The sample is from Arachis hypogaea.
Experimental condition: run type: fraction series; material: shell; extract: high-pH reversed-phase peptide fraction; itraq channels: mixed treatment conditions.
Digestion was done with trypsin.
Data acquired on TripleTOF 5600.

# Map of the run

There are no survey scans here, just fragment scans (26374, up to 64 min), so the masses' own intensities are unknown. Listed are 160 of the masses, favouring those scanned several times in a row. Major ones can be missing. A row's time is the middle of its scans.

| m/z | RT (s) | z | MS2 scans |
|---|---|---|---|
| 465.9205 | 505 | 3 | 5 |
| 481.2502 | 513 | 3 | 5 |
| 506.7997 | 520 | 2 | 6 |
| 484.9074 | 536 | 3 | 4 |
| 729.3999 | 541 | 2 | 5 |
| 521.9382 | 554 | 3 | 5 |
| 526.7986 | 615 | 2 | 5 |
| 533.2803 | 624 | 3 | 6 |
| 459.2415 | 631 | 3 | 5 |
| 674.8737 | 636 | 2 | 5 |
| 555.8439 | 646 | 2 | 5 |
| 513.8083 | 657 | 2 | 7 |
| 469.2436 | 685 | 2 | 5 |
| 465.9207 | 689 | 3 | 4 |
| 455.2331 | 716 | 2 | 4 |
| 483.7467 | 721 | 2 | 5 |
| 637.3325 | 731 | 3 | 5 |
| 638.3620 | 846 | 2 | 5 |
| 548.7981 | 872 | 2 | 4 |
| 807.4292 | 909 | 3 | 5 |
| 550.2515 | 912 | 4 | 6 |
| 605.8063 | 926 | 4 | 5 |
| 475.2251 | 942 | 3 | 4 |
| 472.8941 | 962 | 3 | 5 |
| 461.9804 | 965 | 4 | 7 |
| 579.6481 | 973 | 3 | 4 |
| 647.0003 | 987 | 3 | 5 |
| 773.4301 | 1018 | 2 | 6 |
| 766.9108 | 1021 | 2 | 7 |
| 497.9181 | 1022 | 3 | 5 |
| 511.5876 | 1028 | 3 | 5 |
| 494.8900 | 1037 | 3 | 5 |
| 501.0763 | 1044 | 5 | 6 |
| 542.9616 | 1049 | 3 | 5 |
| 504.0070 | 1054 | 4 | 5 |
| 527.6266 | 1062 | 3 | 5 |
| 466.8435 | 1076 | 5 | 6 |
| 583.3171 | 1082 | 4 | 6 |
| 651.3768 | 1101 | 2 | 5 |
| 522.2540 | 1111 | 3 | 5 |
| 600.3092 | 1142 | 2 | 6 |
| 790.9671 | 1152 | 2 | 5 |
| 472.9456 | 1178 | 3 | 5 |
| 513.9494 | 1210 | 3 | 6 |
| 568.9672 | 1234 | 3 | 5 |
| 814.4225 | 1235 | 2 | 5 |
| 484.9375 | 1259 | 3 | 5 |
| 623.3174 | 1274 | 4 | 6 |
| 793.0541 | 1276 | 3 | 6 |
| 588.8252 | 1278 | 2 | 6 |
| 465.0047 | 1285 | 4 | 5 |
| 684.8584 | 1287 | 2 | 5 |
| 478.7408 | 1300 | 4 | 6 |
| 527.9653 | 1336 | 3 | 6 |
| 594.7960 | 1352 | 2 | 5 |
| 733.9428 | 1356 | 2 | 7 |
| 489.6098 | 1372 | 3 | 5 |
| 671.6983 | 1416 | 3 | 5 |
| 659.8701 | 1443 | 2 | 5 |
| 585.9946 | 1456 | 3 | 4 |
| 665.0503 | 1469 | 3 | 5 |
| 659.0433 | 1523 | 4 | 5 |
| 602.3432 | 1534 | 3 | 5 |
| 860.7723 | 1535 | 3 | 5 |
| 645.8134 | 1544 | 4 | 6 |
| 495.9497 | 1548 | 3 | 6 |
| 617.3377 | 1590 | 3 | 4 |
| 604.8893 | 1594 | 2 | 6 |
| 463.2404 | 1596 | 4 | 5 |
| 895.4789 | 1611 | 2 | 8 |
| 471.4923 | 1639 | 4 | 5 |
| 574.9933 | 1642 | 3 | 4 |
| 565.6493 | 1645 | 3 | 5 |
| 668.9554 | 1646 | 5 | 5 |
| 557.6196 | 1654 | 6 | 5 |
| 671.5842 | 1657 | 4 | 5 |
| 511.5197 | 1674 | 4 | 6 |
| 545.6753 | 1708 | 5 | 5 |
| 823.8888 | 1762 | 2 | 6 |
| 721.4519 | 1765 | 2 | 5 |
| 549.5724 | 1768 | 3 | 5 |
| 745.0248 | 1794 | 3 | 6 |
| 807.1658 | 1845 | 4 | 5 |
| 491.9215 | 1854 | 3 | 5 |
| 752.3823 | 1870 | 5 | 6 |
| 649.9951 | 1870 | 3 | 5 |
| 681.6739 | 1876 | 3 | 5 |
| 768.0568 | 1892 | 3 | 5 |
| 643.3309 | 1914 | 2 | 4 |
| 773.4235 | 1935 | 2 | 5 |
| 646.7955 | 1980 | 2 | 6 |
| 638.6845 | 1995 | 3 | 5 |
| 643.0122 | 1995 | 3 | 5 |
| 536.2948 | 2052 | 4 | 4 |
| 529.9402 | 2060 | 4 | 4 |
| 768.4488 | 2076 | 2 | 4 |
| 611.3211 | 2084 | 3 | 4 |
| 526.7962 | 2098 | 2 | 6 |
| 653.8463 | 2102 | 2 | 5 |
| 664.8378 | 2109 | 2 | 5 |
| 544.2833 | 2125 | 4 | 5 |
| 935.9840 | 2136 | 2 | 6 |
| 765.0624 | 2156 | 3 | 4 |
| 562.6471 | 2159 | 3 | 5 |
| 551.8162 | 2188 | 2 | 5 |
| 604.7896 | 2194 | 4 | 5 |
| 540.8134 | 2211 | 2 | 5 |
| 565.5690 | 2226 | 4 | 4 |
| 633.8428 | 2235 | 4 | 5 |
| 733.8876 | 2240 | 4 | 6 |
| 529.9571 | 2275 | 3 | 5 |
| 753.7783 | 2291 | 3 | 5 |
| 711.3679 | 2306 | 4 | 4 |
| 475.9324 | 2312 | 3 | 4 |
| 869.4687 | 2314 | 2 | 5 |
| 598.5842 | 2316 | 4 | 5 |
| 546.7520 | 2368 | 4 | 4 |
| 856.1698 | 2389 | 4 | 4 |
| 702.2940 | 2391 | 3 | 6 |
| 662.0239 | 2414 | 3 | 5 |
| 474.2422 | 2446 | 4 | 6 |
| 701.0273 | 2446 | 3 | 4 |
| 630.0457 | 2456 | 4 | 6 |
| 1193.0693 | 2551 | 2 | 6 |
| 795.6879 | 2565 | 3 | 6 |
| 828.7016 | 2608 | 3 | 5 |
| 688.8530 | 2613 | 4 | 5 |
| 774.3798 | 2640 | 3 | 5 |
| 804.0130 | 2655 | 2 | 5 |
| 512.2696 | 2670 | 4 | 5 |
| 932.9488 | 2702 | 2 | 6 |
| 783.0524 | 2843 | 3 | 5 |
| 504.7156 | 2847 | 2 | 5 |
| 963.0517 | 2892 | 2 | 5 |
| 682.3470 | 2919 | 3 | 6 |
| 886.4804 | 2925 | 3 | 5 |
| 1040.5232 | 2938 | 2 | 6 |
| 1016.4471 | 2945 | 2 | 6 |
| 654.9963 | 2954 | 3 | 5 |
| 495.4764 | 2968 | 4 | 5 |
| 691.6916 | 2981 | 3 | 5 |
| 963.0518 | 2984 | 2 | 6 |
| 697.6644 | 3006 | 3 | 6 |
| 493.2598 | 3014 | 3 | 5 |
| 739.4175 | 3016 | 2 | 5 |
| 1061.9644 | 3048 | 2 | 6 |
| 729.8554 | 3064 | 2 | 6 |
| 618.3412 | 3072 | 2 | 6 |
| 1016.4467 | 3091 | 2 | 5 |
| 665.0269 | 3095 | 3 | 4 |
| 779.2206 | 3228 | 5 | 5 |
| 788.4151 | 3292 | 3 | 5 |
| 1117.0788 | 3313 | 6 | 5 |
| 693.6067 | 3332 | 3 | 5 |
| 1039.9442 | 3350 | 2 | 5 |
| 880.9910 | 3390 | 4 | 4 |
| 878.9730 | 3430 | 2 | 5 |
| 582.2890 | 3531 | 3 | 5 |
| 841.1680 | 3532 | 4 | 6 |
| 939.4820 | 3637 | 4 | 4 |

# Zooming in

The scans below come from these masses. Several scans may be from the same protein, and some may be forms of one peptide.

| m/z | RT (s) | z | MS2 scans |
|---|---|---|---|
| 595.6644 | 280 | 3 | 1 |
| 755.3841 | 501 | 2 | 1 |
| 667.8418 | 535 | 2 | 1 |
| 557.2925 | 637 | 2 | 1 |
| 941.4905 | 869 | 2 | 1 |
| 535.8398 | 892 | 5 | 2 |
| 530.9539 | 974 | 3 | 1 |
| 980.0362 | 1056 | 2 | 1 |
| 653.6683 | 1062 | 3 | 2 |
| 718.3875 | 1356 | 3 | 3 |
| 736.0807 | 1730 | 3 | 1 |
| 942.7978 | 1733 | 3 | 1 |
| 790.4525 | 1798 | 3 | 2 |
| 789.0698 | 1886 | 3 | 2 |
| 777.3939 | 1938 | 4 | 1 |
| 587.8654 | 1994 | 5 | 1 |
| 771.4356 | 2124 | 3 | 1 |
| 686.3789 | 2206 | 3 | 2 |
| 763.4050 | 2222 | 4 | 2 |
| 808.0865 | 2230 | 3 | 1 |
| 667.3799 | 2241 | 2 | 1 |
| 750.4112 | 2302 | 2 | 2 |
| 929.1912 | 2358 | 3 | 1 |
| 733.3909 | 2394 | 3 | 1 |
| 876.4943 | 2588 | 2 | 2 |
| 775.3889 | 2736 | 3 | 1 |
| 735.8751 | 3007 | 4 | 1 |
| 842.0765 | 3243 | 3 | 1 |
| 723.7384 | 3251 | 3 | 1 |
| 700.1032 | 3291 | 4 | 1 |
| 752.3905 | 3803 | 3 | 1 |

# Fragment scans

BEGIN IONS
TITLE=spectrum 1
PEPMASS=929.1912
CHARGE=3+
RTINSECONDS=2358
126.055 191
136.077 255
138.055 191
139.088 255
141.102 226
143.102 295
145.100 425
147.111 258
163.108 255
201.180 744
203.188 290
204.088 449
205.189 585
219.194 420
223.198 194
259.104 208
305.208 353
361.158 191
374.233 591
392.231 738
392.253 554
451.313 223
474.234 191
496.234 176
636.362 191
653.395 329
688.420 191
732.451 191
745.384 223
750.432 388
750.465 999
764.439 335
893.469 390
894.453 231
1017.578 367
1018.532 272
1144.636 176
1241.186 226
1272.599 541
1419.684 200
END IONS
Possible identities:
1) (+304.21)-SPFQEYTDFLAK(+304.21)PTTK(+304.21) (90%)
Annotated peaks:
136.077 → imm Y
451.313 → y1
636.362 → b3
732.451 → y4-H2O
750.465 → y4
764.439 → b4
893.469 → b5
1018.532 → b12^2
1272.599 → b8
1419.684 → b9

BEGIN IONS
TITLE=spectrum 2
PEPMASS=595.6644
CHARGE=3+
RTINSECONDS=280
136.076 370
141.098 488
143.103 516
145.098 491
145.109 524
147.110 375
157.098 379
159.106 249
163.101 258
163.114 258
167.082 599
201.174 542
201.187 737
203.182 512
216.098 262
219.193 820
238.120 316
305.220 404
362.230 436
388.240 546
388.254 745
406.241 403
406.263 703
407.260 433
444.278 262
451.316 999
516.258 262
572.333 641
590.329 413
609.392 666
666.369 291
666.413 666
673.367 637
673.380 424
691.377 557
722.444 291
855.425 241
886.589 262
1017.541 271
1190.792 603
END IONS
Possible identities:
1) (+304.21)-TPSTPSAATGGTK(+304.21) via the M+1 peak (90%)
Annotated peaks:
216.098 → int. TGG
406.263 → b1
451.316 → y1
572.333 → b3-H2O
609.392 → y3
666.413 → y4
673.380 → b4-H2O

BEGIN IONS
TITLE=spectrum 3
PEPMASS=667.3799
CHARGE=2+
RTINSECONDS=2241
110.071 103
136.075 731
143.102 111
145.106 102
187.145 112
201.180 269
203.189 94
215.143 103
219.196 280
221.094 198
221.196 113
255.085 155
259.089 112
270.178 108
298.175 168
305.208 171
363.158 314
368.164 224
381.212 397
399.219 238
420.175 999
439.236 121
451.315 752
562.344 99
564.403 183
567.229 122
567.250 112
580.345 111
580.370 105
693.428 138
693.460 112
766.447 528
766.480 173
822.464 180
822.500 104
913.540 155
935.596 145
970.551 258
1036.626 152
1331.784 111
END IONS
Possible identities:
1) (+42.01)-AAITLEEIK(+304.21) (99%)
Annotated peaks:
270.178 → a3
298.175 → b3
381.212 → b4-H2O
399.219 → b4
451.315 → y1
564.403 → y2
822.500 → y4
1036.626 → y6

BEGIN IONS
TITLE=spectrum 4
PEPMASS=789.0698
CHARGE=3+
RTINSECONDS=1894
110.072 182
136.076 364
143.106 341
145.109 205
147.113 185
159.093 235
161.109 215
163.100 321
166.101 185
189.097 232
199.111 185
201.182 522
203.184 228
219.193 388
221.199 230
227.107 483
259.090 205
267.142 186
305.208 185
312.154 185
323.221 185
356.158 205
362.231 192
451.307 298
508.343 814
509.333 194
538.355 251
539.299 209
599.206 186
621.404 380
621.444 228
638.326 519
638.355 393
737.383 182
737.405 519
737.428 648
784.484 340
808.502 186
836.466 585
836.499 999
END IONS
Possible identities:
1) (+304.21)-GFEVVPEEC(+57.02)TEYIGK(+304.21) (90%)
Annotated peaks:
136.076 → imm Y
362.231 → b1
451.307 → y1
508.343 → y2
638.355 → b3
737.405 → b4
784.484 → y4
836.466 → b5

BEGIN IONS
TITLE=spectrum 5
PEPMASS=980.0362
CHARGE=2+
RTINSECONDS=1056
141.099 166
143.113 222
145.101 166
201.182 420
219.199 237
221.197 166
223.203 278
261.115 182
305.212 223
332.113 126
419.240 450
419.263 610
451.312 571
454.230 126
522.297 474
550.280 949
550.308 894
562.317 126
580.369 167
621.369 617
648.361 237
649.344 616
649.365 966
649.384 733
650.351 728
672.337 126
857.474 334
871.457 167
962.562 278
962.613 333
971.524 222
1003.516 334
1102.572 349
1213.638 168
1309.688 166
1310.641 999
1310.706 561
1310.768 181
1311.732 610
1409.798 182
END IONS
Possible identities:
1) (+304.21)-NMVPGEAVYNEK(+304.21) (99%)
Annotated peaks:
305.212 → cleaved tag
419.263 → b1
451.312 → y1
454.230 → int. PGEAV
522.297 → a2
580.369 → y2
621.369 → a3
649.365 → b3
857.474 → y4
971.524 → parent-NH3^2
1003.516 → b7
1102.572 → b8
1213.638 → y8
1310.706 → y9

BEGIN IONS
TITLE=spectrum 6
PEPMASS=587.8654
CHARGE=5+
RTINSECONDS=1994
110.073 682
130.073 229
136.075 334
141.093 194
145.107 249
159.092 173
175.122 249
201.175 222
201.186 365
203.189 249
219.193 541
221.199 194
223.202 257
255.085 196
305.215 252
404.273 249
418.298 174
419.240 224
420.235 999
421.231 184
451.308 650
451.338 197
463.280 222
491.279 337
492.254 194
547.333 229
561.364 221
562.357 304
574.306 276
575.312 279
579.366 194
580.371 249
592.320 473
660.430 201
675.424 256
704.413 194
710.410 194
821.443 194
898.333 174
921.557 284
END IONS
Possible identities: none found

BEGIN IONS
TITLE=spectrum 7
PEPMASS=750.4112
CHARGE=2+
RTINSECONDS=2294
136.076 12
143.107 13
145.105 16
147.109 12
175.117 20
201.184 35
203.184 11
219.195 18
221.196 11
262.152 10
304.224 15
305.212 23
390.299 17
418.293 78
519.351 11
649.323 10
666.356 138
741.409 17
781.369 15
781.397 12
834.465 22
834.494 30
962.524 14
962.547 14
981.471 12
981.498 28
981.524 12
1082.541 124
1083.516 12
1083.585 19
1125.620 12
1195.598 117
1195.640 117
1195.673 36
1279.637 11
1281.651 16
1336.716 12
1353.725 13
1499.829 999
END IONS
Possible identities:
1) (+304.21)-LTSLDQYISR (99%)
Annotated peaks:
136.076 → imm Y
175.117 → y1
262.152 → y2
305.212 → cleaved tag
390.299 → a1
418.293 → b1
519.351 → b2
649.323 → y5-NH3
666.356 → y5
741.409 → parent-H2O^2
781.397 → y6
834.494 → b5
962.547 → b6
981.498 → y8
1082.541 → y9
1125.620 → b7
1499.829 → parent

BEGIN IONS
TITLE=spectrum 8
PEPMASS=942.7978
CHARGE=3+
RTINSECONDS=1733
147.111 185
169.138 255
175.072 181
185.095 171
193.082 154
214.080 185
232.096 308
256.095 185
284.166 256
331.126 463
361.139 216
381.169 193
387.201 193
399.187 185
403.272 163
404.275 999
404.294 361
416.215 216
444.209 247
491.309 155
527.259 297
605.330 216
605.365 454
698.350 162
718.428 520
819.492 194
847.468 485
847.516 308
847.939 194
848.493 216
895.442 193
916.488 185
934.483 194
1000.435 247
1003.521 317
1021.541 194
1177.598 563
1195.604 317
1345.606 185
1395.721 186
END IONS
Possible identities:
1) (+304.21)-VSNLESSSSLSGNQNPVSDQIEGSS (90%)
Annotated peaks:
175.072 → y2-H2O
193.082 → y2
232.096 → y3-H2O
361.139 → y4-H2O
399.187 → int. PVSD
404.275 → b1
444.209 → int. SNLE
491.309 → b2
605.365 → b3
718.428 → b4
847.468 → b5
916.488 → b6-H2O
1000.435 → y10-H2O
1003.521 → b7-H2O
1021.541 → b7
1177.598 → b9-H2O
1195.604 → b9
1395.721 → b11

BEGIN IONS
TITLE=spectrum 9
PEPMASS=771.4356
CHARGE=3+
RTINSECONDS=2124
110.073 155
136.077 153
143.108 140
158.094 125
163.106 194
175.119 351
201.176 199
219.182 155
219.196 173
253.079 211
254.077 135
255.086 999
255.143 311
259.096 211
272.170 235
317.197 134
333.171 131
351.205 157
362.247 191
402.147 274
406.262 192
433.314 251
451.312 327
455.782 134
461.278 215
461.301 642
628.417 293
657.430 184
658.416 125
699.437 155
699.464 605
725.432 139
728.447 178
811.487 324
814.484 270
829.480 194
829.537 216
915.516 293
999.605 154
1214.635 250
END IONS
Possible identities:
1) (+304.21)-GVPVATVAVNNATN(+0.98)AGLLAVR (85%)
Annotated peaks:
158.094 → y1-NH3
175.119 → y1
433.314 → a2
461.301 → b2
628.417 → y6
657.430 → b4
699.464 → y7
728.447 → b5
811.487 → b6-H2O
814.484 → y8
915.516 → y9
999.605 → b8
1214.635 → y12

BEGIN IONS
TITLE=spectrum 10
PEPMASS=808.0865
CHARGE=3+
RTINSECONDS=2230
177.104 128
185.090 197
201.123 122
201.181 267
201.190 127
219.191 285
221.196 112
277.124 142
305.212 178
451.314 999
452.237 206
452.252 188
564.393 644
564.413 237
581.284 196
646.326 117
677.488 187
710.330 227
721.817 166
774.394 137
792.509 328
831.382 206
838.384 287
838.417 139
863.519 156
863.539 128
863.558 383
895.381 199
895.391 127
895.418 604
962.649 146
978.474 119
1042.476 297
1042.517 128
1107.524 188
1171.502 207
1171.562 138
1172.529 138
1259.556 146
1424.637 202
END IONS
Possible identities:
1) (+304.21)-M(+15.99)EEQGFESTTVADILK(+304.21) (99%)
Annotated peaks:
201.123 → int. TV
305.212 → cleaved tag
451.314 → y1
452.252 → b1
564.393 → y2
581.284 → b2
677.488 → y3
710.330 → b3
774.394 → b4-CH4SO
792.509 → y4
838.384 → b4
863.558 → y5
895.418 → b5
978.474 → b6-CH4SO
1042.476 → b6
1107.524 → b7-CH4SO
1171.502 → b7

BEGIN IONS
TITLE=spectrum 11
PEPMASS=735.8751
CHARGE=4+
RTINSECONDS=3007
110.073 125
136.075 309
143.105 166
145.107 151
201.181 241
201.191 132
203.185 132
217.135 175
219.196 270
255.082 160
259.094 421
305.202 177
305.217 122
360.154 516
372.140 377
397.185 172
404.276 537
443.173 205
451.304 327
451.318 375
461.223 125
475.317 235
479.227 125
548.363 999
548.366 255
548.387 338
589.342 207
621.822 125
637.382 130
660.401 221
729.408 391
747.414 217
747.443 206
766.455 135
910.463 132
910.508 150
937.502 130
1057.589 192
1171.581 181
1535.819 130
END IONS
Possible identities:
1) (+304.21)-VANASYFNAQSQADPFDFLPK(+304.21) via the M+2 peak (65%)
2) (+304.21)-VANASYFNAQSQ(+0.98)ADPFDFLPK(+304.21) via the M+1 peak (10%)
3) (+304.21)-VANASYFNAQ(+0.98)SQADPFDFLPK(+304.21) via the M+1 peak (5%)
4) (+304.21)-VANASYFN(+0.98)AQSQADPFDFLPK(+304.21) via the M+1 peak (5%)
A deamidated peptide is hard to tell from a heavier isotope of the unmodified one.
Annotated peaks (top candidate):
136.075 → imm Y
360.154 → int. DPF
404.276 → b1
451.318 → y1
475.317 → b2
548.366 → y2
660.401 → b4
729.408 → b5-H2O
747.443 → b5
910.508 → b6

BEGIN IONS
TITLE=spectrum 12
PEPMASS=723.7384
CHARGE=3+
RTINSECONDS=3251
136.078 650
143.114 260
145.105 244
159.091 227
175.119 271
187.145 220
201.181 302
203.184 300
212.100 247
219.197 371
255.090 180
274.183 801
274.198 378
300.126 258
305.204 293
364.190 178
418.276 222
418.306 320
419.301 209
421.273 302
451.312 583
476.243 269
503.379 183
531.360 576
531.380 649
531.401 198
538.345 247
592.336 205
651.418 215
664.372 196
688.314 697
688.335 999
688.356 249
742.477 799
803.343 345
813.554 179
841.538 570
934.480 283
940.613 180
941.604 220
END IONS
Possible identities:
1) (+304.21)-ILPNVVVLTIDPDSDVR (99%)
Annotated peaks:
175.119 → y1
274.183 → y2
476.243 → y4
503.379 → a2
531.380 → b2
688.335 → y6
742.477 → b4
803.343 → y7
813.554 → a5
841.538 → b5
940.613 → b6

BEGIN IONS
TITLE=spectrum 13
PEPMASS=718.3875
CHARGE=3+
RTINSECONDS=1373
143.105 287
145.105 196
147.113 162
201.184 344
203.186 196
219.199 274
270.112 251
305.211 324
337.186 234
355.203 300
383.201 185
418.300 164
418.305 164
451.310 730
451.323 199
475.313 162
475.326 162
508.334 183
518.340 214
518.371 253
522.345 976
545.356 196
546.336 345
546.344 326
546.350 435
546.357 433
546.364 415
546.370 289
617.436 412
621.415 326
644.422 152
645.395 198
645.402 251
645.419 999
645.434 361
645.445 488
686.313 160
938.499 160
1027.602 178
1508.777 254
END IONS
Possible identities:
1) (+304.21)-IGAVPN(+0.98)GLSTDSDVAK(+304.21) (90%)
Annotated peaks:
305.211 → cleaved tag
418.300 → b1
451.323 → y1
475.313 → b2
522.345 → y2
546.357 → b3
621.415 → y3
645.419 → b4
938.499 → y6
1027.602 → b8
1508.777 → y12

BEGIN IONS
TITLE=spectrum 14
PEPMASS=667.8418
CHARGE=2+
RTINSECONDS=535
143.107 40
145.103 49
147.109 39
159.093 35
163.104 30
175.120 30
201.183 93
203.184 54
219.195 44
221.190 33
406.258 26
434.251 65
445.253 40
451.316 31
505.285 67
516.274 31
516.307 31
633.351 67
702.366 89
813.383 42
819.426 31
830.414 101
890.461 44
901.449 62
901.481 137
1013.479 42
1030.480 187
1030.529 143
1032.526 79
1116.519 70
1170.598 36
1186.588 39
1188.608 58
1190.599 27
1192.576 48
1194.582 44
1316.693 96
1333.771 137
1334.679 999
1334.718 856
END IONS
Possible identities:
1) (+304.21)-EAQWAAAQR (99%)
Annotated peaks:
159.093 → imm W
175.120 → y1
406.258 → a1
434.251 → b1
445.253 → y4
505.285 → b2
633.351 → b3
702.366 → y6
813.383 → y7-NH3
819.426 → b4
830.414 → y7
890.461 → b5
901.449 → y8
1032.526 → b7

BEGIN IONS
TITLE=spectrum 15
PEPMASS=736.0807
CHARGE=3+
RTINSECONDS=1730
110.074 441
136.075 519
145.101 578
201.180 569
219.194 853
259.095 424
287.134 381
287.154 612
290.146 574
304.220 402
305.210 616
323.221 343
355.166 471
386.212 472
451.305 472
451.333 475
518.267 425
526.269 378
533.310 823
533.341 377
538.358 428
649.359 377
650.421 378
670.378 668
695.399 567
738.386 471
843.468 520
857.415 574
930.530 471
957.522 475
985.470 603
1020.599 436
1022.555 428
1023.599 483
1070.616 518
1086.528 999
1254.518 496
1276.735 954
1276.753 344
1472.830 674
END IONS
Possible identities:
1) (+304.21)-EVHFLPFNPVDK(+304.21)R (90%)
Annotated peaks:
110.074 → imm H
305.210 → cleaved tag
670.378 → b3
695.399 → y9^2
930.530 → b5
1276.735 → y8

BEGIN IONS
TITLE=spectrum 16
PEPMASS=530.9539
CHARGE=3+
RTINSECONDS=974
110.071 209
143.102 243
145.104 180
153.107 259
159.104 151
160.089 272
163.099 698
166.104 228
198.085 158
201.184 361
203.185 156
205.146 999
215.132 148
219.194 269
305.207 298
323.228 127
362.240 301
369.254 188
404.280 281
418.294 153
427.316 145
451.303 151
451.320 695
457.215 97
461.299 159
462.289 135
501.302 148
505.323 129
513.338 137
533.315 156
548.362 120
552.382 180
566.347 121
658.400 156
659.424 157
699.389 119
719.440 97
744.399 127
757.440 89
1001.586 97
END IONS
Possible identities: unknown

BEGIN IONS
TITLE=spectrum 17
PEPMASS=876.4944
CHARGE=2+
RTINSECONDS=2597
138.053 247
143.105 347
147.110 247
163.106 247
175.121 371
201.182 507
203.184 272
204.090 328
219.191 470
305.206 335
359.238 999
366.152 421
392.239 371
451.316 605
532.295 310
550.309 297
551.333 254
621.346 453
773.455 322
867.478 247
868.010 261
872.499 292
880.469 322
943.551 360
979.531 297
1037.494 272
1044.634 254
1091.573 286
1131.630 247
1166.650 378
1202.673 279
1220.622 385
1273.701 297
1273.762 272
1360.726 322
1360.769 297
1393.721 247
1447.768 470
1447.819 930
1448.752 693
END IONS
Possible identities:
1) (+304.21)-SSAASTAVSIVDAIR (99%)
Annotated peaks:
175.121 → y1
359.238 → y3
392.239 → b1
532.295 → b3-H2O
550.309 → b3
621.346 → b4
773.455 → y7
867.478 → parent-H2O^2
872.499 → y8
880.469 → b7
943.551 → y9
979.531 → b8
1131.630 → y11
1202.673 → y12
1273.701 → y13
1360.726 → y14
1393.721 → b12

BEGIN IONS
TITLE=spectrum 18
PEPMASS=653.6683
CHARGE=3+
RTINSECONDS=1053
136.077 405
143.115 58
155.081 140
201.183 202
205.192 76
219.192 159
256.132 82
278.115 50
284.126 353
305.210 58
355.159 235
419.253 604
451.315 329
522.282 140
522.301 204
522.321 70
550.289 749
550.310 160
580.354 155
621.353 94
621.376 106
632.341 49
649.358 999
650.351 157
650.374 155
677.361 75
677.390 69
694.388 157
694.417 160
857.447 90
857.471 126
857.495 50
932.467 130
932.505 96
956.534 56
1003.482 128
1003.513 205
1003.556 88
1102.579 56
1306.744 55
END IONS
The same neutral mass as scan 5, at another charge and at about the same time. Shared peaks include that scan's b1, b3, b7, b8, y1 and y4.
Possible identities:
1) (+304.21)-NMVPGEAVYNEK(+304.21) (99%)
Annotated peaks:
136.077 → imm Y
155.081 → int. PG
305.210 → cleaved tag
355.159 → int. PGEA
419.253 → b1
451.315 → y1
522.301 → a2
550.289 → b2
580.354 → y2
621.376 → a3
632.341 → b3-NH3
649.358 → b3
677.390 → y3-NH3
694.417 → y3
857.471 → y4
932.467 → b6
956.534 → y5
1003.513 → b7
1102.579 → b8

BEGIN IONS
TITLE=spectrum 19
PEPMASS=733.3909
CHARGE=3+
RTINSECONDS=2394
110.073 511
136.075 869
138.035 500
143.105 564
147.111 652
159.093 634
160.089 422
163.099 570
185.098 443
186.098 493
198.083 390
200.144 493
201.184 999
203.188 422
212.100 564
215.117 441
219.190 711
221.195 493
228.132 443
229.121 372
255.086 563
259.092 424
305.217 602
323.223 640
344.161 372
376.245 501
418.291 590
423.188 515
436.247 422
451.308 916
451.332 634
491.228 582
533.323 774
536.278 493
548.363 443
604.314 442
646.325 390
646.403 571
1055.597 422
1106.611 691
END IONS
Possible identities:
1) (+304.21)-IDIHGHDFELIPFGAGR (90%)
Annotated peaks:
110.073 → imm H
215.117 → y2-NH3
418.291 → b1
533.323 → b2
604.314 → y6
646.403 → b3
1106.611 → y10

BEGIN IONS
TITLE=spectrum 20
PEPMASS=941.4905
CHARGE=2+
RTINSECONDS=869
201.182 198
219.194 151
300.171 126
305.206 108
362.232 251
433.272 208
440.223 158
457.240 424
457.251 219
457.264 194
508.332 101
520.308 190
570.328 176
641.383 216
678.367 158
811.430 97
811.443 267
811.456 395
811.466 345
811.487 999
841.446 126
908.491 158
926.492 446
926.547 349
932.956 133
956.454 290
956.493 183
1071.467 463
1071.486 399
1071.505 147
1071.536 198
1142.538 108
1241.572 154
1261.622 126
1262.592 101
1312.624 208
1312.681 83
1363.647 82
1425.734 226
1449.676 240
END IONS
Possible identities:
1) (+304.21)-GASTGYDN(+0.98)AVALPAGGR (90%)
Annotated peaks:
362.232 → b1
433.272 → b2
440.223 → y5-NH3
457.251 → y5
520.308 → b3
570.328 → y6
641.383 → y7
678.367 → b5
811.487 → y9
841.446 → b6
926.492 → y10
932.956 → parent-NH3^2
956.454 → b7
1071.486 → b8
1142.538 → b9
1241.572 → b10
1261.622 → y13
1312.624 → b11
1425.734 → b12
1449.676 → y15

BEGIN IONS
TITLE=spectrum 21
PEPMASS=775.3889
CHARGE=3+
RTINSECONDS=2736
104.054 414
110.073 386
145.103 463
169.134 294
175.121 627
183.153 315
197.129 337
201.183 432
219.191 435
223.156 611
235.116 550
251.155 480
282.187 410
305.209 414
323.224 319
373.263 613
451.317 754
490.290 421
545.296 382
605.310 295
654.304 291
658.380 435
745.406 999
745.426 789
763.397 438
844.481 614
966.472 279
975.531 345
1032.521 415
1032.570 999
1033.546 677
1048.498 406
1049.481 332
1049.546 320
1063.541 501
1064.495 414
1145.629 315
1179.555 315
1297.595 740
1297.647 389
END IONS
Possible identities:
1) HIPVINDDSGMIGMVSIGDVVR (90%)
Annotated peaks:
104.054 → imm M
110.073 → imm H
175.121 → y1
223.156 → a2
251.155 → b2
545.296 → y5
658.380 → y6
745.426 → y7
844.481 → y8
975.531 → y9
1032.570 → y10
1048.498 → b10
1145.629 → y11
1179.555 → b11

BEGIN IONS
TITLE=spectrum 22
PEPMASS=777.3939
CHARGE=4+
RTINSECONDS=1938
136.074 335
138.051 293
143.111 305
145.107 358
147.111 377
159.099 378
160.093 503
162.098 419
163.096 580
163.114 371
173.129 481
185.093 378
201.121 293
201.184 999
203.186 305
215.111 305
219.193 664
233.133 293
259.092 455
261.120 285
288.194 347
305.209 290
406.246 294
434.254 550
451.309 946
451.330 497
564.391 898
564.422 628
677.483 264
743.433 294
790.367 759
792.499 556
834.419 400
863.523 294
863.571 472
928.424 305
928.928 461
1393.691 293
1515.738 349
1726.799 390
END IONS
Possible identities:
1) (+304.21)-ESGAPSRM(+15.99)EEQGFESTTVADILK(+304.21) (90%)
Annotated peaks:
434.254 → b1
677.483 → y3
790.367 → b12^2
928.424 → b14^2
928.928 → b14^2 13C
1515.738 → b12-CH4SO
1726.799 → b13

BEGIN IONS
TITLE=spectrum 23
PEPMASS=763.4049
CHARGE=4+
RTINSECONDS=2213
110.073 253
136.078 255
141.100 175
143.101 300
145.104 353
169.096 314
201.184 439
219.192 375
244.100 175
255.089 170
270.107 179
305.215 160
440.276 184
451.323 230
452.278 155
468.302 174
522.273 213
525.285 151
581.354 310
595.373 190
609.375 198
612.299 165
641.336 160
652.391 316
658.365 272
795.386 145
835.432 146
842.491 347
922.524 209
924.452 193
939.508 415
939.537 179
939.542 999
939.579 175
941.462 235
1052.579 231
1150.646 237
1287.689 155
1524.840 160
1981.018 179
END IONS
Possible identities:
1) (+304.21)-YIAVGNEVHPGDGAAGSVLPAIQNIQR (90%)
Annotated peaks:
110.073 → imm H
136.078 → imm Y
270.107 → int. PGD
440.276 → a1
581.354 → b2
641.336 → y5-NH3
652.391 → b3
658.365 → y5
842.491 → y7
922.524 → b6
939.537 → y8
941.462 → b17-H2O^2
1150.646 → b8
1287.689 → b9
1981.018 → b18-H2O

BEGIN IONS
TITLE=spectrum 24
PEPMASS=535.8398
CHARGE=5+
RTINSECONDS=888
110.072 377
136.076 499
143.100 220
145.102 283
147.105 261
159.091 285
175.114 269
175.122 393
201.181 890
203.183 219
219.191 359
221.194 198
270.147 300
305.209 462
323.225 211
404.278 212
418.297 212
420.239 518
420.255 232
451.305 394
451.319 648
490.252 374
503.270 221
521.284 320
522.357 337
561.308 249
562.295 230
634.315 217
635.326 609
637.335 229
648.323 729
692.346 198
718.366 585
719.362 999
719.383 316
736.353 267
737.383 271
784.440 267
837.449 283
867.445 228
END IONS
Possible identities: unidentified

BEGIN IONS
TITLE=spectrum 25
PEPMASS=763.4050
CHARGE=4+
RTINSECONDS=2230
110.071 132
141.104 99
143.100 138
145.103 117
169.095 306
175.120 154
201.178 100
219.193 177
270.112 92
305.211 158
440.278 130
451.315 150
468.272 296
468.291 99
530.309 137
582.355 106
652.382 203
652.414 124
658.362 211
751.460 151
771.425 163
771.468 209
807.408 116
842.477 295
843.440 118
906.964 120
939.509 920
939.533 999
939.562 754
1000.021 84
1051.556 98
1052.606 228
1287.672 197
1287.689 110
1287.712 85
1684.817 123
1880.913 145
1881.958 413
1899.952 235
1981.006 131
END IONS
The same precursor as scan 23 and at about the same time. Shared peaks include scan 23's b3, b9, y5, y7 and y8.
Possible identities:
1) (+304.21)-YIAVGNEVHPGDGAAGSVLPAIQNIQR (99%)
Annotated peaks:
110.071 → imm H
169.095 → int. PA
175.120 → y1
305.211 → cleaved tag
440.278 → a1
468.272 → b1
530.309 → y4
652.382 → b3
658.362 → y5
751.460 → b4
807.408 → b13^2
842.477 → y7
906.964 → b16^2
939.533 → y8
1000.021 → b18^2
1051.556 → b7
1052.606 → y9
1287.689 → b9
1684.817 → b14
1881.958 → b17-H2O
1899.952 → b17
1981.006 → b18-H2O

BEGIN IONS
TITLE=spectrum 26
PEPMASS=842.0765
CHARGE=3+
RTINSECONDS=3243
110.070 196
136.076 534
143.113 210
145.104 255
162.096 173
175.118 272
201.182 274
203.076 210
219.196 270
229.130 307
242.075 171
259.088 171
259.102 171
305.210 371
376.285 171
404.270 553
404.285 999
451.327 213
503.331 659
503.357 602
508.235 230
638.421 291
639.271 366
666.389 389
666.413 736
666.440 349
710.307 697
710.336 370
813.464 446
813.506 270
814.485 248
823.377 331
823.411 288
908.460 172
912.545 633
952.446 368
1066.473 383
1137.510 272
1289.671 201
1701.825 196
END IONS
Possible identities:
1) (+304.21)-VVYFVNSGSEANELAMMMAR via the M+1 peak (85%)
2) (+304.21)-VVYFVN(+0.98)SGSEANELAMMMAR (15%)
A deamidated peptide is hard to tell from a heavier isotope of the unmodified one.
Annotated peaks (top candidate):
136.076 → imm Y
175.118 → y1
229.130 → y2-NH3
259.102 → int. NSG
305.210 → cleaved tag
376.285 → a1
404.285 → b1
503.357 → b2
508.235 → y4
638.421 → a3
639.271 → y5
666.413 → b3
710.307 → y6
823.411 → y7
912.545 → b5
952.446 → y8
1066.473 → y9
1137.510 → y10

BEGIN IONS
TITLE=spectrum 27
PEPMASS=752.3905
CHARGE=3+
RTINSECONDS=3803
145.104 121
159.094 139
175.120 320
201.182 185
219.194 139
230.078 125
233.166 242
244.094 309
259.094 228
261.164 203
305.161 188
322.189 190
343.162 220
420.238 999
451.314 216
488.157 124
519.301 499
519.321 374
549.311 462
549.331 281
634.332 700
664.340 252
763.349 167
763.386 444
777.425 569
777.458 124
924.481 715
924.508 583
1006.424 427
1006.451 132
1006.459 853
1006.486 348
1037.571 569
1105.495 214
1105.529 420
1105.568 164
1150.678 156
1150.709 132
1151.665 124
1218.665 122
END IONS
Possible identities:
1) (+304.21)-DVN(+0.98)EQDVLLFIDNIFR (99%)
Annotated peaks:
175.120 → y1
230.078 → int. DN
244.094 → int. QD
305.161 → y2-NH3
322.189 → y2
343.162 → int. QDV
420.238 → b1
488.157 → int. N(+0.98)EQD
519.301 → b2
549.311 → y4
634.332 → b3
664.340 → y5
763.386 → b4
777.425 → y6
924.481 → y7
1006.459 → b6
1037.571 → y8
1105.529 → b7
1150.678 → y9

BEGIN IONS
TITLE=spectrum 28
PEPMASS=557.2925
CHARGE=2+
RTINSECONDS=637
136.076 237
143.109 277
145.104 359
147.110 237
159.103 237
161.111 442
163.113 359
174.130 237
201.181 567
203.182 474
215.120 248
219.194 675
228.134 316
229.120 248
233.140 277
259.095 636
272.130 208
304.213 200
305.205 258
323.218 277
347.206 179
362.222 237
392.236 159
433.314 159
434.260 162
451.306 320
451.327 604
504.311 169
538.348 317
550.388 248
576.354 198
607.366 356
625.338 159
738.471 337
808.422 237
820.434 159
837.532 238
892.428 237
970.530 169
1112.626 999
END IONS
Possible identities: no confident match

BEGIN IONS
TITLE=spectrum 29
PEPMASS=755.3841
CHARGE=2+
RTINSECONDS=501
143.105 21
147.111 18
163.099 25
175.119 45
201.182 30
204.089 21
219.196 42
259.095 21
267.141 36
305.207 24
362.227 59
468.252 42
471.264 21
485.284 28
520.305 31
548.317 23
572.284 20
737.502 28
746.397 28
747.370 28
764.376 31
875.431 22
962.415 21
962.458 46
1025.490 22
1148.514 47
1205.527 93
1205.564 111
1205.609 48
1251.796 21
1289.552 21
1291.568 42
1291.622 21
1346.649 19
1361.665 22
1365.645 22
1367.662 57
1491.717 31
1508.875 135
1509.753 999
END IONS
Possible identities:
1) (+304.21)-GWSESSSPNVR (99%)
Annotated peaks:
175.119 → y1
362.227 → b1
468.252 → y4-NH3
485.284 → y4
548.317 → b2
764.376 → b4
875.431 → y8
962.458 → y9
1025.490 → b7
1148.514 → y10

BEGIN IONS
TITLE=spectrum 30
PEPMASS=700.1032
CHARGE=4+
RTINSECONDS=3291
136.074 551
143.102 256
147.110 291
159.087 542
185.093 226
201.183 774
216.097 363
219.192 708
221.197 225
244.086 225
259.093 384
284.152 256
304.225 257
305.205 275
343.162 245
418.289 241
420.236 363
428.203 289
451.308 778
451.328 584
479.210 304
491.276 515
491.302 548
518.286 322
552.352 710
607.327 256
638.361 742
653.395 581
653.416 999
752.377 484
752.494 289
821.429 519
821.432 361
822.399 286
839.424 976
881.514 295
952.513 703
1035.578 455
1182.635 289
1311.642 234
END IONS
Possible identities:
1) (+304.21)-WFNSITEEYGSAINEVTTK(+304.21) (90%)
Annotated peaks:
136.074 → imm Y
216.097 → int. GSA
343.162 → int. NEV
451.308 → y1
552.352 → y2
638.361 → b2
653.416 → y3
752.494 → y4
821.429 → b4-H2O
822.399 → b4-NH3
839.424 → b4
881.514 → y5
952.513 → b5
1311.642 → b8

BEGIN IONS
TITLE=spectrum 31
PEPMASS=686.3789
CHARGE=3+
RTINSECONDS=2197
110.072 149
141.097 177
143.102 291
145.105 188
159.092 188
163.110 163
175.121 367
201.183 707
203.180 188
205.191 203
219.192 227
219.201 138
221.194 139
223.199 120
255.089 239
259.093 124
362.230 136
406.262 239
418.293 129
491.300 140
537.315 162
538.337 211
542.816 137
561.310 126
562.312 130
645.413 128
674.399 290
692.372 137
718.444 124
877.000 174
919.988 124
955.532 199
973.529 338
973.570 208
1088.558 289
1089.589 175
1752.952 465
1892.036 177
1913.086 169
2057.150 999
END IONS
Possible identities:
1) (+304.21)-TMK(+304.21)DEGIISLWR (99%)
Annotated peaks:
159.092 → imm W
175.121 → y1
406.262 → b1
542.816 → b4^2
561.310 → y4
674.399 → y5
955.532 → y8-H2O
973.529 → y8
1088.558 → y9
2057.150 → parent

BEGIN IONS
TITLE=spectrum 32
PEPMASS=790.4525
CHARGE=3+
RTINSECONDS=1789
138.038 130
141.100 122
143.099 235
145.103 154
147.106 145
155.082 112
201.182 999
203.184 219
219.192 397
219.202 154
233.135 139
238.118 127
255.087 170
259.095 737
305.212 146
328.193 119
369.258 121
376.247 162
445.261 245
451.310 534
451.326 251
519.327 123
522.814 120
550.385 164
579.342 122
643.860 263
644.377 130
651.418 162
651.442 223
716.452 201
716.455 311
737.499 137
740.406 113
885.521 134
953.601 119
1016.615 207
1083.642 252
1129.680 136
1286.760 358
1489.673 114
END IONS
Possible identities:
1) (+304.21)-K(+304.21)FC(+57.02)LEPTSFTVK(+304.21) (99%)
Annotated peaks:
305.212 → cleaved tag
369.258 → b1^2
451.326 → y1
522.814 → b3^2
550.385 → y2
579.342 → b4^2
651.442 → y3
737.499 → b1
885.521 → y5
1016.615 → a3
1083.642 → y7
1286.760 → b5

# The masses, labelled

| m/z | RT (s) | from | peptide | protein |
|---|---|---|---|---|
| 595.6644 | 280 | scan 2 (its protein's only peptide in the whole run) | (+304.21)-TPSTPSAATGGTK(+304.21) via the M+1 peak | RRM domain-containing protein (A0A445E3H0) (rests on one peptide) |
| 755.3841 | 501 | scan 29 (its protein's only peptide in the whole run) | (+304.21)-GWSESSSPNVR | Coatomer subunit alpha (A0A445A8G9) (rests on one peptide) |
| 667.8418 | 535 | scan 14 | (+304.21)-EAQWAAAQR | a variant or close relative of Plasma membrane ATPase (A0A445ENV6) |
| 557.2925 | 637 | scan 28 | not assigned | - |
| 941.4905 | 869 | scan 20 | (+304.21)-GASTGYDN(+0.98)AVALPAGGR | 33 kDa subunit of oxygen evolving system of photosystem II (A0A445EWR5) |
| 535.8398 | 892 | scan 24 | not assigned | - |
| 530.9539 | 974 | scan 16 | not assigned | - |
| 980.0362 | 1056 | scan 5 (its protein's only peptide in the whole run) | (+304.21)-NMVPGEAVYNEK(+304.21) | Mediator of RNA polymerase II transcription subunit 36a (A0A445E4F1) (rests on one peptide) |
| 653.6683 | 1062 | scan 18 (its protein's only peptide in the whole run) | (+304.21)-NMVPGEAVYNEK(+304.21) | Mediator of RNA polymerase II transcription subunit 36a (A0A445E4F1) (rests on one peptide) |
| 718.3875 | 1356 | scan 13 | (+304.21)-IGAVPN(+0.98)GLSTDSDVAK(+304.21) | Endoplasmin homolog (A0A445CCH7) |
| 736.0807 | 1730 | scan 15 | (+304.21)-EVHFLPFNPVDK(+304.21)R | Plasma membrane ATPase (A0A445ENV6) |
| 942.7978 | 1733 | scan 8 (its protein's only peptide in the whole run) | (+304.21)-VSNLESSSSLSGNQNPVSDQIEGSS | Uncharacterized protein (A0A445EIE0) (rests on one peptide) |
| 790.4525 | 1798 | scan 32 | (+304.21)-K(+304.21)FC(+57.02)LEPTSFTVK(+304.21) | 33 kDa subunit of oxygen evolving system of photosystem II (A0A445EWR5) |
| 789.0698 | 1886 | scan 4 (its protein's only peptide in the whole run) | (+304.21)-GFEVVPEEC(+57.02)TEYIGK(+304.21) | Acid phosphatase (A0A444XQR4) (rests on one peptide) |
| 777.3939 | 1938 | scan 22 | (+304.21)-ESGAPSRM(+15.99)EEQGFESTTVADILK(+304.21) | CBS domain-containing protein (A0A444YBV0) |
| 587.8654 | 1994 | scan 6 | not assigned | - |
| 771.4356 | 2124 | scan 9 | (+304.21)-GVPVATVAVNNATN(+0.98)AGLLAVR | phosphoribosylaminoimidazole carboxylase (A0A445BJG0) |
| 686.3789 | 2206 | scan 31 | (+304.21)-TMK(+304.21)DEGIISLWR | a variant or close relative of ADP,ATP carrier protein (A0A445BYZ0) |
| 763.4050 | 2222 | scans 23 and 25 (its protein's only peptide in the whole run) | (+304.21)-YIAVGNEVHPGDGAAGSVLPAIQNIQR | glucan endo-1,3-beta-D-glucosidase (A0A445E2P7) (rests on one peptide) |
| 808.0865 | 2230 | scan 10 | (+304.21)-M(+15.99)EEQGFESTTVADILK(+304.21) | CBS domain-containing protein (A0A444YBV0) |
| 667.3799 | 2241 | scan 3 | (+42.01)-AAITLEEIK(+304.21) | Plasma membrane ATPase (A0A445ENV6) |
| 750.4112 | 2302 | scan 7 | (+304.21)-LTSLDQYISR | Endoplasmin homolog (A0A445CCH7) |
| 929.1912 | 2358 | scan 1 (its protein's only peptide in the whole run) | (+304.21)-SPFQEYTDFLAK(+304.21)PTTK(+304.21) | Small ribosomal subunit protein uS5 (A0A445E7V8) (rests on one peptide) |
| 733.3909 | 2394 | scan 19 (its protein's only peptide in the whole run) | (+304.21)-IDIHGHDFELIPFGAGR | Cytochrome P450 (A0A445E9I3) (rests on one peptide) |
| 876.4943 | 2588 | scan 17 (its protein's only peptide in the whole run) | (+304.21)-SSAASTAVSIVDAIR | Malate dehydrogenase [NADP], chloroplastic (A0A444XRL1) (rests on one peptide) |
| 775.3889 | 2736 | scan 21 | HIPVINDDSGMIGMVSIGDVVR | CBS domain-containing protein (A0A444YBV0) |
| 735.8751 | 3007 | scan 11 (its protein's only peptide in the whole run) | (+304.21)-VANASYFNAQSQADPFDFLPK(+304.21) via the M+2 peak (uncertain) | Glycosyltransferase (A0A445EHW0) (rests on one peptide) |
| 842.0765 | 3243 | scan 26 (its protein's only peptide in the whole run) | (+304.21)-VVYFVNSGSEANELAMMMAR via the M+1 peak | alanine--glyoxylate transaminase (A0A445DS99) (rests on one peptide) |
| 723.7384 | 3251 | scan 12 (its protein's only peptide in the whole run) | (+304.21)-ILPNVVVLTIDPDSDVR | Protein kinase domain-containing protein (A0A445BJA7) (rests on one peptide) |
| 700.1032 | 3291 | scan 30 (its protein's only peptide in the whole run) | (+304.21)-WFNSITEEYGSAINEVTTK(+304.21) | glutamate--tRNA ligase (A0A445BLF5) (rests on one peptide) |
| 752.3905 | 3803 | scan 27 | (+304.21)-DVN(+0.98)EQDVLLFIDNIFR | ATP synthase subunit beta, plastid (A0A445AGZ1) |

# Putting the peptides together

- Scans 3, 14 and 15: 3 peptides of Plasma membrane ATPase (Ahy_A01g001538, A0A445ENV6) or of its close relatives.
- Scans 7 and 13: 2 peptides of Endoplasmin homolog (Ahy_A07g034704, A0A445CCH7). These scans cover residues 47-62 and 549-558 of its 805 residues.
- Scans 10, 21 and 22: 3 peptides of CBS domain-containing protein (Ahy_B07g087366, A0A444YBV0). These scans cover residues 39-61 and 164-185 of its 206 residues.
- Scans 20 and 32: 2 peptides of 33 kDa subunit of oxygen evolving system of photosystem II (Ahy_A01g004653, A0A445EWR5). These scans cover residues 135-146 and 248-264 of its 333 residues.